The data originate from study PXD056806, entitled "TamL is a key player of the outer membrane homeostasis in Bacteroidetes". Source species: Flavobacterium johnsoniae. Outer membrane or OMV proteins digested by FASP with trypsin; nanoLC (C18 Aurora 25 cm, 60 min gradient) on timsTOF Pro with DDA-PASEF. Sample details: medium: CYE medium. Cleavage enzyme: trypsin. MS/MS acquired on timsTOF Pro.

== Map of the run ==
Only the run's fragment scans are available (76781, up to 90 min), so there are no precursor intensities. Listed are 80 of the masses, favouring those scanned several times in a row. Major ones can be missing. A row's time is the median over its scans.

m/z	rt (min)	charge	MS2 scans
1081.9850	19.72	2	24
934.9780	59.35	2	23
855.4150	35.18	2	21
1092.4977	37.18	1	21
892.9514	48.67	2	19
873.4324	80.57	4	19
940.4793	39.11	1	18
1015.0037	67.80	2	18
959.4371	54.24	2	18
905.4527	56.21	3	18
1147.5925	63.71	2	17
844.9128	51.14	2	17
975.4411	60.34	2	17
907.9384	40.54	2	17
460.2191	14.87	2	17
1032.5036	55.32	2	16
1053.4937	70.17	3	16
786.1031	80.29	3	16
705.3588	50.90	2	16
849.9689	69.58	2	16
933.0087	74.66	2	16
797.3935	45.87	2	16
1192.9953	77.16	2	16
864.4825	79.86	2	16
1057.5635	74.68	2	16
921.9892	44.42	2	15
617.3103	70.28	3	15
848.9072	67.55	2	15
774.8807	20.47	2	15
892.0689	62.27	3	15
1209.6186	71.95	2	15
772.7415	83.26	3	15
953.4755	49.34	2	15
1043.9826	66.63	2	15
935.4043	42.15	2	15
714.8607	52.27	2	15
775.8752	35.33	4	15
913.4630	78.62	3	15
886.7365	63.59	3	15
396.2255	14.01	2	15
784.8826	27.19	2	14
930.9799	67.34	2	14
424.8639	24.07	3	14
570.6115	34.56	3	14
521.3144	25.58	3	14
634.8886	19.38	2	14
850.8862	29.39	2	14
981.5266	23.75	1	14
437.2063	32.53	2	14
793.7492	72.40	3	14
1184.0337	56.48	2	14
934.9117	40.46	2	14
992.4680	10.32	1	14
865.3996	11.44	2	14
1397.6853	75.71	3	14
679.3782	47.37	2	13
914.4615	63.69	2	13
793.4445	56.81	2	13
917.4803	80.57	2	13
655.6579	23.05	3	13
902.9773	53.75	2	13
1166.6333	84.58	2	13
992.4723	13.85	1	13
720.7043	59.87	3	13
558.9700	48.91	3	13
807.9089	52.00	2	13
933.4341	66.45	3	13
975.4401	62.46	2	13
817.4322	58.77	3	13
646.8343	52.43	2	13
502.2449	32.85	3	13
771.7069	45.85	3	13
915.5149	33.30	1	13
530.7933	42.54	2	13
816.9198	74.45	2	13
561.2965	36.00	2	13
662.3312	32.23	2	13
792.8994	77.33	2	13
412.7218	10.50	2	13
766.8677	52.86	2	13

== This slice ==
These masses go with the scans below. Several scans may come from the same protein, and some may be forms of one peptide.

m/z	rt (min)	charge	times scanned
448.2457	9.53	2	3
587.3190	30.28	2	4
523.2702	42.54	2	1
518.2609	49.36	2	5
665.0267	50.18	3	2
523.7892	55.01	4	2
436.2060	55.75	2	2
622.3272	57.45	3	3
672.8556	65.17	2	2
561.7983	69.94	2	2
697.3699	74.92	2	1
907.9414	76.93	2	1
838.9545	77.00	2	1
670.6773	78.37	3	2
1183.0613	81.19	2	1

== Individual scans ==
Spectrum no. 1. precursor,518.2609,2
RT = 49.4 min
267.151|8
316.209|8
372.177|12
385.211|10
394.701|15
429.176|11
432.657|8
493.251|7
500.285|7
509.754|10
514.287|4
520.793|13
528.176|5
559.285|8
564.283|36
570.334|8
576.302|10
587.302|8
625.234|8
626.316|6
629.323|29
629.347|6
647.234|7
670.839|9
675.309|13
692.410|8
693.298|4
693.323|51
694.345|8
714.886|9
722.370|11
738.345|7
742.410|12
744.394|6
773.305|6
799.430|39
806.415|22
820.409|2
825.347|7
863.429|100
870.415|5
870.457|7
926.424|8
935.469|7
Hits:
  TAGLEELM[Oxidation]R, almost certain, 99%
Protein: DUF4252 domain-containing protein (SAMN05444388_10377, A0A1M5KHI1)
Assigned peaks: 372.177 (int(LEE)), 394.701 (y6-18^2), 500.285 (y4-64), 509.754 (precursor-17^2), 564.283 (y4), 629.323 (y5-64), 675.309 (y5-18), 693.323 (y5), 742.410 (y6-64), 799.430 (y7-64), 806.415 (y6), 863.429 (y7)

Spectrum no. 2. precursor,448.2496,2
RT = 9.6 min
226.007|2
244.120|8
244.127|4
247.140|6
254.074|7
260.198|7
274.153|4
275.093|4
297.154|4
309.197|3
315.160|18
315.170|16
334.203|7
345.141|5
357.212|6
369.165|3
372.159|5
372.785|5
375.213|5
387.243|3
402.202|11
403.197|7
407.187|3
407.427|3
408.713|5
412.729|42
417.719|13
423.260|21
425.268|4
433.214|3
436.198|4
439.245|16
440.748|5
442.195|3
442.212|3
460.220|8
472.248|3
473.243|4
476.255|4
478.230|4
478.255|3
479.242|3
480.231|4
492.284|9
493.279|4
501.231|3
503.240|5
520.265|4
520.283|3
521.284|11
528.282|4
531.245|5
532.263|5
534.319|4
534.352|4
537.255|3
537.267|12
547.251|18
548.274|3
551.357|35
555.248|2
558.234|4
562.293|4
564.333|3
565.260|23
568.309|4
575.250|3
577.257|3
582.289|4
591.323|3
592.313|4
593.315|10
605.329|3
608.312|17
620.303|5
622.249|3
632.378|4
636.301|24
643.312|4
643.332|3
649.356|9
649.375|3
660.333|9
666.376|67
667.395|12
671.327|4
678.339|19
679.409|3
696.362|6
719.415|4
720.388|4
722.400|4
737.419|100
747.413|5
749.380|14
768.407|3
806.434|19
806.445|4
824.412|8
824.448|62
Hits:
  ASADKYIK, almost certain, 99%
Protein: DUF4252 domain-containing protein (SAMN05444388_10377, A0A1M5KHI1)
Assigned peaks: 244.127 (int(DK)), 260.198 (y2), 345.141 (b4), 402.202 (int(SADK)), 412.729 (y7^2), 423.260 (y3), 439.245 (precursor-18^2), 473.243 (b5), 478.230 (int(ADKY)), 534.319 (y4-17), 551.357 (y4), 636.301 (b6), 649.356 (y5-17), 666.376 (y5), 719.415 (y6-18), 720.388 (y6-17), 737.419 (y6), 749.380 (b7), 806.445 (y7-18), 824.448 (y7)

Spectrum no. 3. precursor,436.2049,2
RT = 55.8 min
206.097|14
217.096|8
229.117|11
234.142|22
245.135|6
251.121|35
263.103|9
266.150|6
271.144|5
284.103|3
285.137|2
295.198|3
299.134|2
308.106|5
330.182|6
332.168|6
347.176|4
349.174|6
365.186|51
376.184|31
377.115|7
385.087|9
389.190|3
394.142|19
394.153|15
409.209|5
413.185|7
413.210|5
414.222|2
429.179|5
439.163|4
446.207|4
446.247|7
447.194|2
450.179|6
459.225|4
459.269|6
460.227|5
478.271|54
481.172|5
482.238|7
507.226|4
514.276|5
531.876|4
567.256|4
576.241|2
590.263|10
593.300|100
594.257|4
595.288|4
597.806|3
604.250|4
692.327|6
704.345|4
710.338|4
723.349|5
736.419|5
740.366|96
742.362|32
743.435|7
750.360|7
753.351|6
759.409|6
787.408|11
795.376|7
Hits:
  MFDLMSK, almost certain, 99%
Protein: DUF4252 domain-containing protein (SAMN05444388_10377, A0A1M5KHI1)
Assigned peaks: 229.117 (int(DL)), 234.142 (y2), 251.121 (a2), 263.103 (int(FD)), 347.176 (y3-18), 365.186 (y3), 376.184 (int(FDL)), 394.142 (b3), 447.194 (int(DLMS)), 478.271 (y4), 507.226 (b4), 593.300 (y5), 723.349 (y6-17), 740.366 (y6)

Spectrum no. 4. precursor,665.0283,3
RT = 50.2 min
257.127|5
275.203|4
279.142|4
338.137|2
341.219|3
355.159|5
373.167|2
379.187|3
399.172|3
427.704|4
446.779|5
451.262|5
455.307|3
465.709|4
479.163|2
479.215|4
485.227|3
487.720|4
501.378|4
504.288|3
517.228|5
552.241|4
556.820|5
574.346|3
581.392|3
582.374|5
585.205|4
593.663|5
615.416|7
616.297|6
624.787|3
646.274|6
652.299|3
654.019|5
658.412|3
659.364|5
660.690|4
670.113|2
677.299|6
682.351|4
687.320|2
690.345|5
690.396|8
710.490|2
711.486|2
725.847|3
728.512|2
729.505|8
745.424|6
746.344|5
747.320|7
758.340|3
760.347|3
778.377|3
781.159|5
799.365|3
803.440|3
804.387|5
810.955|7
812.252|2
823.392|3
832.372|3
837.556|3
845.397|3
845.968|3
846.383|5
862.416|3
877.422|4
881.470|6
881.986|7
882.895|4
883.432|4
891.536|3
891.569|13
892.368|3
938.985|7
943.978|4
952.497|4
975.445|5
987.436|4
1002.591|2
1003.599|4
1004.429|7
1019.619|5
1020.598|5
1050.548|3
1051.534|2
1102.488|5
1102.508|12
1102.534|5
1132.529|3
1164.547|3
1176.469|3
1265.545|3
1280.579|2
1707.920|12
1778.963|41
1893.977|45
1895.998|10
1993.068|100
Hits:
  VDASDKETQQYINLIKK, almost certain, 99%
Protein: DUF4252 domain-containing protein (SAMN05444388_10377, A0A1M5KHI1)
Assigned peaks: 275.203 (y2), 341.219 (int(INL)), 355.159 (b4-18), 373.167 (b4), 479.215 (b9-17^2), 487.720 (b9^2), 501.378 (y4), 574.346 (y9^2), 593.663 (y15^3), 615.416 (y5), 616.297 (b6), 711.486 (y6-17), 728.512 (y6), 810.955 (y13^2), 845.968 (y14-17^2), 846.383 (b8), 881.470 (y15-17^2), 891.569 (y7), 938.985 (y16-17^2), 1002.591 (y8-17), 1019.619 (y8), 1102.508 (b10), 1265.545 (b11), 1707.920 (y14), 1778.963 (y15), 1893.977 (y16), 1993.068 (precursor)

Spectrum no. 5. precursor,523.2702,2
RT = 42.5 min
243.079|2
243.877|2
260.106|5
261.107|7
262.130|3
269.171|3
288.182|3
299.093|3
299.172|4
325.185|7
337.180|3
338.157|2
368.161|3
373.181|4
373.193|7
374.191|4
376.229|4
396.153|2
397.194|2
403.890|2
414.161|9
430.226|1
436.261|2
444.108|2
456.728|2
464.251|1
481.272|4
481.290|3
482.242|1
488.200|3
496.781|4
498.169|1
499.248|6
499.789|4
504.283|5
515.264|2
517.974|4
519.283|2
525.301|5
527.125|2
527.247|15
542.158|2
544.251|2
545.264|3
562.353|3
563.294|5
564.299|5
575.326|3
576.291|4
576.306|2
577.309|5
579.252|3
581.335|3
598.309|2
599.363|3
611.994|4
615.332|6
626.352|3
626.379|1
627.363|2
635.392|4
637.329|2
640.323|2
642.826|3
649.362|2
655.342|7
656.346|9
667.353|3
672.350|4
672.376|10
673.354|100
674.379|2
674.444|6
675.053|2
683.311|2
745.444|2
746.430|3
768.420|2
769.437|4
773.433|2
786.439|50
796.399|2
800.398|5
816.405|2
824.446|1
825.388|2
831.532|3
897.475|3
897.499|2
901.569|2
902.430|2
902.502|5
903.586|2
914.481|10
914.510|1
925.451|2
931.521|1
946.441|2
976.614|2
Hits:
  MQLPGGSDLK, almost certain, 99%
Protein: DUF4252 domain-containing protein (SAMN05444388_10377, A0A1M5KHI1)
Assigned peaks: 243.079 (b2-17), 260.106 (b2), 337.180 (y7^2), 373.193 (b3), 414.161 (int(PGGSD)), 519.283 (y5), 527.247 (int(PGGSDL)), 576.306 (y6), 655.342 (y7-18), 673.354 (y7), 768.420 (y8-18), 786.439 (y8), 897.475 (y9-17), 914.481 (y9)

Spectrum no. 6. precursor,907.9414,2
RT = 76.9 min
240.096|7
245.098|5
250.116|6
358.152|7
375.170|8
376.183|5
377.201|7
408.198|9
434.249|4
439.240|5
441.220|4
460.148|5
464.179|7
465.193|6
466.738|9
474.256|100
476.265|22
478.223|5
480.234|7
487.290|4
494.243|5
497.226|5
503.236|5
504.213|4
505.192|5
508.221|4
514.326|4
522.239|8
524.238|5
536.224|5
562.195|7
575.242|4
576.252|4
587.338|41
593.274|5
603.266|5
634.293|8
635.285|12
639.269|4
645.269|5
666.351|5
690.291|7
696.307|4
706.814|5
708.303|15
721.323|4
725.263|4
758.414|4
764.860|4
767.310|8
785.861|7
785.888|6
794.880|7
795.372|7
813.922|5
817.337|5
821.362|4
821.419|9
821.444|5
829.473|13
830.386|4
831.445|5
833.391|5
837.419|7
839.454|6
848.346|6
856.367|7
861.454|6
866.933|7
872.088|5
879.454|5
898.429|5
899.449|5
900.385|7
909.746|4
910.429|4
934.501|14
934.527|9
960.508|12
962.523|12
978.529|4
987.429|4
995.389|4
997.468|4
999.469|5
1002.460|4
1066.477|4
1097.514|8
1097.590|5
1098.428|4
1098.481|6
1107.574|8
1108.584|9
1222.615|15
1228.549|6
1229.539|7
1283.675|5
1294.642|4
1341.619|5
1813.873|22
Hits:
  IMYNADFMEIIPTEK, almost certain, 99%
Protein: GAF domain-containing protein (SAMN05444388_102503, A0A1M5JFY3)
Assigned peaks: 377.201 (y3), 408.198 (b3), 464.179 (int(YNAD)), 474.256 (y4), 494.243 (a4), 522.239 (b4), 576.252 (b5-17), 587.338 (y5), 593.274 (b5), 690.291 (b6-18), 708.303 (b6), 785.888 (y13^2), 829.473 (y7), 960.508 (y8), 1098.428 (b9-17), 1107.574 (y9), 1108.584 (y9 isotope), 1222.615 (y10), 1228.549 (b10), 1341.619 (b11)

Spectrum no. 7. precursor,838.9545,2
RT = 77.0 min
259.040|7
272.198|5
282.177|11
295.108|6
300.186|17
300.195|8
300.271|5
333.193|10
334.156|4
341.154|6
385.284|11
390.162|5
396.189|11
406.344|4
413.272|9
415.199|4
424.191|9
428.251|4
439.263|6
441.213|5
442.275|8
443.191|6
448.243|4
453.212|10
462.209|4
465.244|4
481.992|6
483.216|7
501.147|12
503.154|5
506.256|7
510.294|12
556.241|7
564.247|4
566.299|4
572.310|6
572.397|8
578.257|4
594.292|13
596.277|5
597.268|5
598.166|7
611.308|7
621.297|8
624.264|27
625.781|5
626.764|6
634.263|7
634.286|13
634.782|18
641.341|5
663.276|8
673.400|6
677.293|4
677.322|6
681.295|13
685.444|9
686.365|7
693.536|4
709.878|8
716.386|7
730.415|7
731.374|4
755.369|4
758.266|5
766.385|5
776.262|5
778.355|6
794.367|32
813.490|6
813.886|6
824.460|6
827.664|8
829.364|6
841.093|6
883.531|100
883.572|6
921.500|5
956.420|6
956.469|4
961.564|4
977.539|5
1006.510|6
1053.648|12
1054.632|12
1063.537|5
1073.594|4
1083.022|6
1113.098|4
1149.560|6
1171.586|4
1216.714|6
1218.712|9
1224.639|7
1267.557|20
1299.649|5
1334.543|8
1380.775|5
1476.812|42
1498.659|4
Hits:
  EAPYYGIPIINIGTR, almost certain, 99%
Protein: UDP-N-acetylglucosamine 2-epimerase (Hydrolysing) (SAMN05444388_103295, A0A1M5L391)
Assigned peaks: 333.193 (y3), 424.191 (int(PYY)), 442.275 (y8^2), 443.191 (b4-18), 594.292 (int(PYYGI)), 596.277 (a5), 624.264 (b5), 663.276 (b6-18), 673.400 (y6), 681.295 (b6), 730.415 (y13-17^2), 766.385 (a7), 794.367 (b7), 883.531 (y8), 1053.648 (y10), 1216.714 (y11), 1476.812 (y13)

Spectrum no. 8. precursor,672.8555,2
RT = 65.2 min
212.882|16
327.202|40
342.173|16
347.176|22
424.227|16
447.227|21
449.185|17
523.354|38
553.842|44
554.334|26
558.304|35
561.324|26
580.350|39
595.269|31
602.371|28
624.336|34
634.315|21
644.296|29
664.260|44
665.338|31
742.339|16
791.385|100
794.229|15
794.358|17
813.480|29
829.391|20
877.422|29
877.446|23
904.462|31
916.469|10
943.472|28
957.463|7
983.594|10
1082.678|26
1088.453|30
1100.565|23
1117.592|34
Hits:
  NLNVLAC[Carbamidomethyl]IGNTR, highly likely, 90%
Protein: Peptidyl-dipeptidase Dcp Metallo peptidase. MEROPS family M03A (SAMN05444388_101320, A0A1M5GA07)
Assigned peaks: 327.202 (int(LNV)), 342.173 (b3), 424.227 (b4-17), 447.227 (y4), 554.334 (b5), 791.385 (y7), 904.462 (y8), 1100.565 (y10-17), 1117.592 (y10)

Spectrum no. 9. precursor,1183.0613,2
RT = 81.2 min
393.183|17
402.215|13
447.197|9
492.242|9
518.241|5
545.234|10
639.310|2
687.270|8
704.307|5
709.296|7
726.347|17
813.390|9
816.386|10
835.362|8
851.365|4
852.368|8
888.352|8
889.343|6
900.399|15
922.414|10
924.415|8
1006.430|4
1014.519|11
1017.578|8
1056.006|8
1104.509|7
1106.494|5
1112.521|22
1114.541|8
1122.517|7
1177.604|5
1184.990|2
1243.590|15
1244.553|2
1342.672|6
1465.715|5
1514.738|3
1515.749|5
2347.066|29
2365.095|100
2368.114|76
Hits:
  AANFNEGFATVETISSSFVDMK, almost certain, 99%
Protein: Peptidyl-dipeptidase Dcp Metallo peptidase. MEROPS family M03A (SAMN05444388_101320, A0A1M5GA07)
Assigned peaks: 393.183 (y3), 447.197 (int(ANFN)), 492.242 (y4), 518.241 (b5), 639.310 (y5), 687.270 (b7-17), 704.307 (b7), 726.347 (y6), 813.390 (y7), 851.365 (b8), 900.399 (y8), 922.414 (b9), 1006.430 (b10-17), 1104.509 (b11-18), 1114.541 (y10), 1122.517 (b11), 1243.590 (y11), 1342.672 (y12), 1465.715 (b14), 1514.738 (y14), 1515.749 (y14 isotope), 2365.095 (precursor)

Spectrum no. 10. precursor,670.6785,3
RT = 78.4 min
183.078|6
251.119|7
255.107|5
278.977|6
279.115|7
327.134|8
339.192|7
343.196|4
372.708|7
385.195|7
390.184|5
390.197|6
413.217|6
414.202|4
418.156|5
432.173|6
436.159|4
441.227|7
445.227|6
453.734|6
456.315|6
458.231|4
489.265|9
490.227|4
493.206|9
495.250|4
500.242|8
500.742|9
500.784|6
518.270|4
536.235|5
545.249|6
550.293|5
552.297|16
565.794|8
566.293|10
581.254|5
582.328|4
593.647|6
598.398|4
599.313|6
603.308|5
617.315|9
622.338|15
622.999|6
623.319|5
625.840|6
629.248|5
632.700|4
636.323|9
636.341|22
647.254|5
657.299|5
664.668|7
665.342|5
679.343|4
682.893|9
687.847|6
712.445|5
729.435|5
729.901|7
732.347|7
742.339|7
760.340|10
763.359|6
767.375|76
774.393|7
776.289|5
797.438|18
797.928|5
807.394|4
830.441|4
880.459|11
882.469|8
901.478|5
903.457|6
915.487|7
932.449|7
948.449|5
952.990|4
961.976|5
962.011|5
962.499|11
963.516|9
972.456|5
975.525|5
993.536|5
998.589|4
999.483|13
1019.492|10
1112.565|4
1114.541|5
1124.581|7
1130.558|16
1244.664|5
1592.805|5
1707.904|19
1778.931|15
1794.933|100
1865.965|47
Hits:
  SGASDTQIKELLMFVDGAK, almost certain, 99%
Protein: DUF4252 domain-containing protein (SAMN05444388_10377, A0A1M5KHI1)
Assigned peaks: 251.119 (int(MF-28)), 279.115 (int(MF)), 343.196 (int(TQI)), 390.197 (y4), 418.156 (b5), 432.173 (int(SDTQ)), 489.265 (y5), 500.242 (b10-18^2), 500.742 (b10-17^2), 565.794 (b11^2), 566.293 (b11^2 isotope), 622.338 (b12^2), 625.840 (y11^2), 629.248 (b7-18), 636.341 (y6), 647.254 (b7), 664.668 (precursor-18^3), 679.343 (b13-17^2), 687.847 (b13^2), 732.347 (a8), 742.339 (b8-18), 760.340 (b8), 767.375 (y7), 880.459 (y8), 932.449 (b18^2), 952.990 (y18-18^2), 962.011 (y18^2), 975.525 (y9-18), 993.536 (y9), 999.483 (b10-18), 1112.565 (b11-18), 1130.558 (b11), 1707.904 (y15), 1794.933 (y16), 1865.965 (y17)

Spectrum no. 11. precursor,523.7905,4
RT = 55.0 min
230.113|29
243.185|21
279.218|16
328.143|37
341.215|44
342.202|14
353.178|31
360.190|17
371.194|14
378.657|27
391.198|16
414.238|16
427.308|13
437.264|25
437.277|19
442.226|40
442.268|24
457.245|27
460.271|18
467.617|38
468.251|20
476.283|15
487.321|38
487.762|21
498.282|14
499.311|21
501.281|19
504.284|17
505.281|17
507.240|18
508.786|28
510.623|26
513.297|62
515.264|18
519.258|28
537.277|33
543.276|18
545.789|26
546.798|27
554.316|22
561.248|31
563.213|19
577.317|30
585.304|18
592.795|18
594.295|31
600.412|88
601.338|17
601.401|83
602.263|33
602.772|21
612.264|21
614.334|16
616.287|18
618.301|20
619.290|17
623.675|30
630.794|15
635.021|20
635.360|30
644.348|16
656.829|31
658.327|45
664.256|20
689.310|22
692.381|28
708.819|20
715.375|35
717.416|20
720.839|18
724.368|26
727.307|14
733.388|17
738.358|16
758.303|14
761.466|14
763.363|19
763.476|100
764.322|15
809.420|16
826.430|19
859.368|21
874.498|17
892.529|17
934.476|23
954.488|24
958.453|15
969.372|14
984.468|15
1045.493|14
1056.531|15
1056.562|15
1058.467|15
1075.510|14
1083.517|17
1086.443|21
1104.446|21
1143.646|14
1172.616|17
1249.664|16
Hits:
  VKVDASDKETQQYINLIK, highly likely, 90%
Protein: DUF4252 domain-containing protein (SAMN05444388_10377, A0A1M5KHI1)
Assigned peaks: 391.198 (int(YIN)), 414.238 (int(KVDA)), 442.268 (b4), 487.321 (y4), 504.284 (int(YINL)), 513.297 (b5), 519.258 (int(QYIN)), 537.277 (b10^2), 592.795 (b11-17^2), 600.412 (y5), 656.829 (b12-17^2), 715.375 (b7), 738.358 (b13-17^2), 763.476 (y6), 826.430 (b8-17), 874.498 (y7-17), 954.488 (b9-18), 1056.531 (b10-17), 1249.664 (y10)

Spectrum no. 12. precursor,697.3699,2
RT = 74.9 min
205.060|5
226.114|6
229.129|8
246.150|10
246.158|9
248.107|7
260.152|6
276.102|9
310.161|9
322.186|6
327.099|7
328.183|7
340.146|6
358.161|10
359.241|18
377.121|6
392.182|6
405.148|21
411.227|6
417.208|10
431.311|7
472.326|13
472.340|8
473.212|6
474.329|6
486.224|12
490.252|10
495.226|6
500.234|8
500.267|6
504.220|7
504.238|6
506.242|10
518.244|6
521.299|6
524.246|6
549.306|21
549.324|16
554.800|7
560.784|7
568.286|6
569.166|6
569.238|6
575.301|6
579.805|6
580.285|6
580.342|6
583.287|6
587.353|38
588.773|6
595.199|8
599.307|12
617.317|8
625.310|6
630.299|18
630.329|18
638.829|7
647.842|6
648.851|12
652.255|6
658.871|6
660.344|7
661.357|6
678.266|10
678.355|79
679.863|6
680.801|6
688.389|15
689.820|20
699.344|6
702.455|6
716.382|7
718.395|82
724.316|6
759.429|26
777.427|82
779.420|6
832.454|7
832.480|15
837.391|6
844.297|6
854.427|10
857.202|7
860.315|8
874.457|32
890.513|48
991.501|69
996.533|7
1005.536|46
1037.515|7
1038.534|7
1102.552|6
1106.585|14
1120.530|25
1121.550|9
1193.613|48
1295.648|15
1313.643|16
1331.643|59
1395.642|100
Hits:
  VTSTDIVENIFR, almost certain, 99%
Protein: GAF domain-containing protein (SAMN05444388_102503, A0A1M5JFY3)
Assigned peaks: 322.186 (y2), 486.224 (b5-18), 504.238 (b5), 549.306 (y4), 599.307 (b6-18), 617.317 (b6), 638.829 (y11-18^2), 647.842 (y11^2), 660.344 (y5-18), 678.355 (y5), 688.389 (a7), 716.382 (b7), 759.429 (y6-18), 777.427 (y6), 890.513 (y7), 1005.536 (y8), 1106.585 (y9), 1193.613 (y10)
Probable co-eluting peptide: M[Oxidation]GAEC[Carbamidomethyl]IMDLLAR, 2+, precursor 698.32. Ions: 246.158 (y2), 276.102 (b3), 359.241 (y3), 472.326 (y4), 587.353 (y5), 718.395 (y6), 991.501 (y8)

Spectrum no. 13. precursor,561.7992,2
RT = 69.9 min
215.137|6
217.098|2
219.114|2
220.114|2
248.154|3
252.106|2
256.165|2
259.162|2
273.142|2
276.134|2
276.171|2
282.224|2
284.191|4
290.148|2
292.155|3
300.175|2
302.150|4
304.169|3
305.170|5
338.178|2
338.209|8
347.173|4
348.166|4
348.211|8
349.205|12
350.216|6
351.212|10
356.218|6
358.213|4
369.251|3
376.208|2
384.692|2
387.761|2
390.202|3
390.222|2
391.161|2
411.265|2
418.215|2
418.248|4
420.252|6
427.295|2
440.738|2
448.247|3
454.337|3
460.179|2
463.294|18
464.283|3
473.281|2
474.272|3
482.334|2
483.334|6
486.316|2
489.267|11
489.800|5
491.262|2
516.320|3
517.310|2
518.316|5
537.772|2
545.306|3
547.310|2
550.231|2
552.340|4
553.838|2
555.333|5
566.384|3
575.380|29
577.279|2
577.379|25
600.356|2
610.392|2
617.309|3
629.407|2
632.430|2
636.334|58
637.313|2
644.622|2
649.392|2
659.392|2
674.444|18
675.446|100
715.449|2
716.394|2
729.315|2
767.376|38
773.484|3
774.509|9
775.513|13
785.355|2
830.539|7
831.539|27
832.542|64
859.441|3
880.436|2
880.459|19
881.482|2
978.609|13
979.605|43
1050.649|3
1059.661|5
Relative to scan 10, this peptide measures about 887.43 Da lighter. Recurring here: scan 10's y4, y5, y6, y7 and y8.
Hits:
  ELLMFVDGAK, almost certain, 99%
Protein: DUF4252 domain-containing protein (SAMN05444388_10377, A0A1M5KHI1)
Assigned peaks: 215.137 (a2), 338.209 (b3-18), 356.218 (b3), 390.202 (y4), 440.738 (y8^2), 489.267 (y5), 636.334 (y6), 767.376 (y7), 880.459 (y8)
Probable co-eluting peptide: AAFGVVLITTK, 2+, precursor 560.34. Ions: 290.148 (b3), 347.173 (b4), 545.306 (b6), 575.380 (y5), 674.444 (y6), 830.539 (y8)

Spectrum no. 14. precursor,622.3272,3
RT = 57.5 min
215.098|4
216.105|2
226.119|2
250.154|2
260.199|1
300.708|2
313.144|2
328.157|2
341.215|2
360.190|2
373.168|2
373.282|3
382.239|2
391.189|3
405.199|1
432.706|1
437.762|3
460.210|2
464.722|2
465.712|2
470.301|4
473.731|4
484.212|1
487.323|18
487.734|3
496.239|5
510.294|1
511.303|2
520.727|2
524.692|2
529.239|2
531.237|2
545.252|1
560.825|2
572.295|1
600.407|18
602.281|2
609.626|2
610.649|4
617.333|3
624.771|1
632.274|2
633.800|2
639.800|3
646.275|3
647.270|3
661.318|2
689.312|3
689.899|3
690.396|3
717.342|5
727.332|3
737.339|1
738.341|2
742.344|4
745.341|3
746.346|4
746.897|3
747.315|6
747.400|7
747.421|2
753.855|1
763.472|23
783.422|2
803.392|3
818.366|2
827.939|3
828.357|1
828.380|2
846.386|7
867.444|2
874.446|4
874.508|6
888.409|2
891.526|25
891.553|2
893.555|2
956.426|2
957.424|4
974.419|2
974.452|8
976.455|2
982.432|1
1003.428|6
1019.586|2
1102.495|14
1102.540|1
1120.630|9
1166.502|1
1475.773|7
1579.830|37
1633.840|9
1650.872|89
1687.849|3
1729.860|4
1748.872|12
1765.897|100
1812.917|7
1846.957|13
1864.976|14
Relative to scan 4, the neutral mass is about 128.10 Da lighter. The peaks in common include scan 4's b4, b8 and b10. Moved by the same mass: that scan's y4 to 373.282 (y3 here), y5 to 487.323 (y4 here), y6 to 600.407 (y5 here), y7 to 763.472 (y6 here), y8 to 891.526 (y7 here).
Hits:
  VDASDKETQQYINLIK, almost certain, 99%
Protein: DUF4252 domain-containing protein (SAMN05444388_10377, A0A1M5KHI1)
Assigned peaks: 260.199 (y2), 300.708 (y5^2), 373.168 (b4), 373.282 (y3), 382.239 (y6^2), 437.762 (y7-17^2), 470.301 (y4-17), 487.323 (y4), 487.734 (b9^2), 510.294 (y8^2), 560.825 (y9^2), 600.407 (y5), 624.771 (b11-17^2), 717.342 (a7), 727.332 (b7-18), 738.341 (b13-17^2), 745.341 (b7), 746.897 (y12^2), 763.472 (y6), 803.392 (b14^2), 828.380 (b8-18), 846.386 (b8), 874.446 (y15-18^2), 874.508 (y7-17), 891.526 (y7), 956.426 (b9-18), 957.424 (b9-17), 974.452 (b9), 1019.586 (y8), 1102.495 (b10), 1120.630 (y9), 1475.773 (y12-17), 1579.830 (y13), 1633.840 (y14-17), 1650.872 (y14), 1748.872 (y15-17), 1765.897 (y15), 1864.976 (precursor)

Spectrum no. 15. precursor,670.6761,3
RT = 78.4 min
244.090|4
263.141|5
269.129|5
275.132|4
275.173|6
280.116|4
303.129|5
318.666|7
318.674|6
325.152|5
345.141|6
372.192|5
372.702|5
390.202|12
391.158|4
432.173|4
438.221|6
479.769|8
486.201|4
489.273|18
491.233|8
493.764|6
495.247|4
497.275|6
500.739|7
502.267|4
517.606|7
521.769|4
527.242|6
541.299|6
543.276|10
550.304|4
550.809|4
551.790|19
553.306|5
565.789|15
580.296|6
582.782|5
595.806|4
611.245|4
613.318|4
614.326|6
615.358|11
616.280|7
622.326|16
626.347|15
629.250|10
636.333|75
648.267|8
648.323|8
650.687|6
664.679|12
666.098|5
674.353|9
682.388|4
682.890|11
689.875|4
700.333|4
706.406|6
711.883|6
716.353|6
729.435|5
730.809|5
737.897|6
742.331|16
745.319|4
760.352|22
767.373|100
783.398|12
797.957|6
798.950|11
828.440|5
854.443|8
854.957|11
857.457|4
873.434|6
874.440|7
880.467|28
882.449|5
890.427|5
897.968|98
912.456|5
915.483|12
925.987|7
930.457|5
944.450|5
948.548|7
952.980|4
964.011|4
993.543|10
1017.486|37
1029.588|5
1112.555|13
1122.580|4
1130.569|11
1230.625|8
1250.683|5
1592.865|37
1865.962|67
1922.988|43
Same precursor as scan 10 and at about the same time. The peaks in common include scan 10's b12^2, y4, y5, y6, y7, y8, y9 and y17.
Hits:
  SGASDTQIKELLMFVDGAK, almost certain, 99%
Protein: DUF4252 domain-containing protein (SAMN05444388_10377, A0A1M5KHI1)
Assigned peaks: 275.173 (y3), 303.129 (b4), 318.674 (y6^2), 345.141 (int(DTQ)), 372.192 (y4-18), 390.202 (y4), 432.173 (int(SDTQ)), 489.273 (y5), 497.275 (y9^2), 500.739 (b10-17^2), 565.789 (b11^2), 613.318 (b12-18^2), 622.326 (b12^2), 629.250 (b7-18), 636.333 (y6), 664.679 (precursor-18^3), 682.388 (y12^2), 737.897 (y13-17^2), 742.331 (b8-18), 760.352 (b8), 767.373 (y7), 854.443 (y15^2), 880.467 (y8), 897.968 (y16^2), 952.980 (y18-18^2), 993.543 (y9), 1017.486 (b10), 1112.555 (b11-18), 1122.580 (y10), 1130.569 (b11), 1250.683 (y11), 1592.865 (y14), 1865.962 (y17), 1922.988 (y18)

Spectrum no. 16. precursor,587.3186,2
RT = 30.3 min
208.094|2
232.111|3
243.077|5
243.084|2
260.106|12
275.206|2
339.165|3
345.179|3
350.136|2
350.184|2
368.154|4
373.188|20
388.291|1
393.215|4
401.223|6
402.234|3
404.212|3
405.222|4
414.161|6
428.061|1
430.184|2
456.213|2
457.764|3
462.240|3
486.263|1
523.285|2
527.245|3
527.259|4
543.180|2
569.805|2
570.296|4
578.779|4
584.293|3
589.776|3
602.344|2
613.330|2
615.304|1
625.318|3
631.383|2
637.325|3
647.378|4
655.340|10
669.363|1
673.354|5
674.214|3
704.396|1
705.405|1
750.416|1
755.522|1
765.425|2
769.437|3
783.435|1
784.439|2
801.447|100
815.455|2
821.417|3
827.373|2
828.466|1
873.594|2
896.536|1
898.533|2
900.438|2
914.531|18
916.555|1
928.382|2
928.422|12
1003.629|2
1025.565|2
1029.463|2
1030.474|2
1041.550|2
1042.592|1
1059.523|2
Relative to scan 5, this peptide measures about 128.10 Da heavier. Shared peaks include that scan's b2 and b3. Shifted by that mass, divided by the ion's charge: scan 5's y5 to 647.378 (y6 here), y6 to 704.396 (y7 here), y7 to 801.447 (y8 here), y7^2 to 401.223 (y8^2 here), y8 to 914.531 (y9 here).
Hits:
  MQLPGGSDLKK, almost certain, 99%
Protein: DUF4252 domain-containing protein (SAMN05444388_10377, A0A1M5KHI1)
Assigned peaks: 232.111 (a2), 243.077 (b2-17), 260.106 (b2), 275.206 (y2), 373.188 (b3), 388.291 (y3), 401.223 (y8^2), 414.161 (int(PGGSD)), 457.764 (y9^2), 527.245 (int(PGGSDL)), 527.259 (b5), 584.293 (b6), 647.378 (y6), 704.396 (y7), 783.435 (y8-18), 801.447 (y8), 896.536 (y9-18), 914.531 (y9), 1025.565 (y10-17), 1042.592 (y10)

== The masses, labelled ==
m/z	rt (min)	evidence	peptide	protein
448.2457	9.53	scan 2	ASADKYIK	DUF4252 domain-containing protein (A0A1M5KHI1)
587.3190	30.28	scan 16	MQLPGGSDLKK	DUF4252 domain-containing protein (A0A1M5KHI1)
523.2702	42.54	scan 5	MQLPGGSDLK	DUF4252 domain-containing protein (A0A1M5KHI1)
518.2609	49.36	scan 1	TAGLEELM[Oxidation]R	DUF4252 domain-containing protein (A0A1M5KHI1)
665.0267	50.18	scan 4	VDASDKETQQYINLIKK	DUF4252 domain-containing protein (A0A1M5KHI1)
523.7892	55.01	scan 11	VKVDASDKETQQYINLIK	DUF4252 domain-containing protein (A0A1M5KHI1)
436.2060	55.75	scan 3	MFDLMSK	DUF4252 domain-containing protein (A0A1M5KHI1)
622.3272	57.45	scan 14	VDASDKETQQYINLIK	DUF4252 domain-containing protein (A0A1M5KHI1)
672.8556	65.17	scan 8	NLNVLAC[Carbamidomethyl]IGNTR	Peptidyl-dipeptidase Dcp Metallo peptidase. MEROPS family M03A (A0A1M5GA07)
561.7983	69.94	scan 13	ELLMFVDGAK	DUF4252 domain-containing protein (A0A1M5KHI1)
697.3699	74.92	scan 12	VTSTDIVENIFR	GAF domain-containing protein (A0A1M5JFY3)
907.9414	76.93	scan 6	IMYNADFMEIIPTEK	GAF domain-containing protein (A0A1M5JFY3)
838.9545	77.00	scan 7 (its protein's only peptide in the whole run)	EAPYYGIPIINIGTR	UDP-N-acetylglucosamine 2-epimerase (Hydrolysing) (A0A1M5L391) (rests on one peptide)
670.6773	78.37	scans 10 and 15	SGASDTQIKELLMFVDGAK	DUF4252 domain-containing protein (A0A1M5KHI1)
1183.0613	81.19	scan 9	AANFNEGFATVETISSSFVDMK	Peptidyl-dipeptidase Dcp Metallo peptidase. MEROPS family M03A (A0A1M5GA07)

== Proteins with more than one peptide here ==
- Scans 1, 2, 3, 4, 5, 10, 11, 13, 14, 15 and 16: 10 peptides of DUF4252 domain-containing protein (SAMN05444388_10377, A0A1M5KHI1). These scans cover residues 58-83, 103-119, 133-151 and 176-186 of its 192 residues.
- Scans 6 and 12: 2 peptides of GAF domain-containing protein (SAMN05444388_102503, A0A1M5JFY3). These scans cover residues 166-180 and 245-256 of its 789 residues.
- Scans 8 and 9: 2 peptides of Peptidyl-dipeptidase Dcp Metallo peptidase. MEROPS family M03A (SAMN05444388_101320, A0A1M5GA07). These scans cover residues 217-228 and 545-566 of its 687 residues.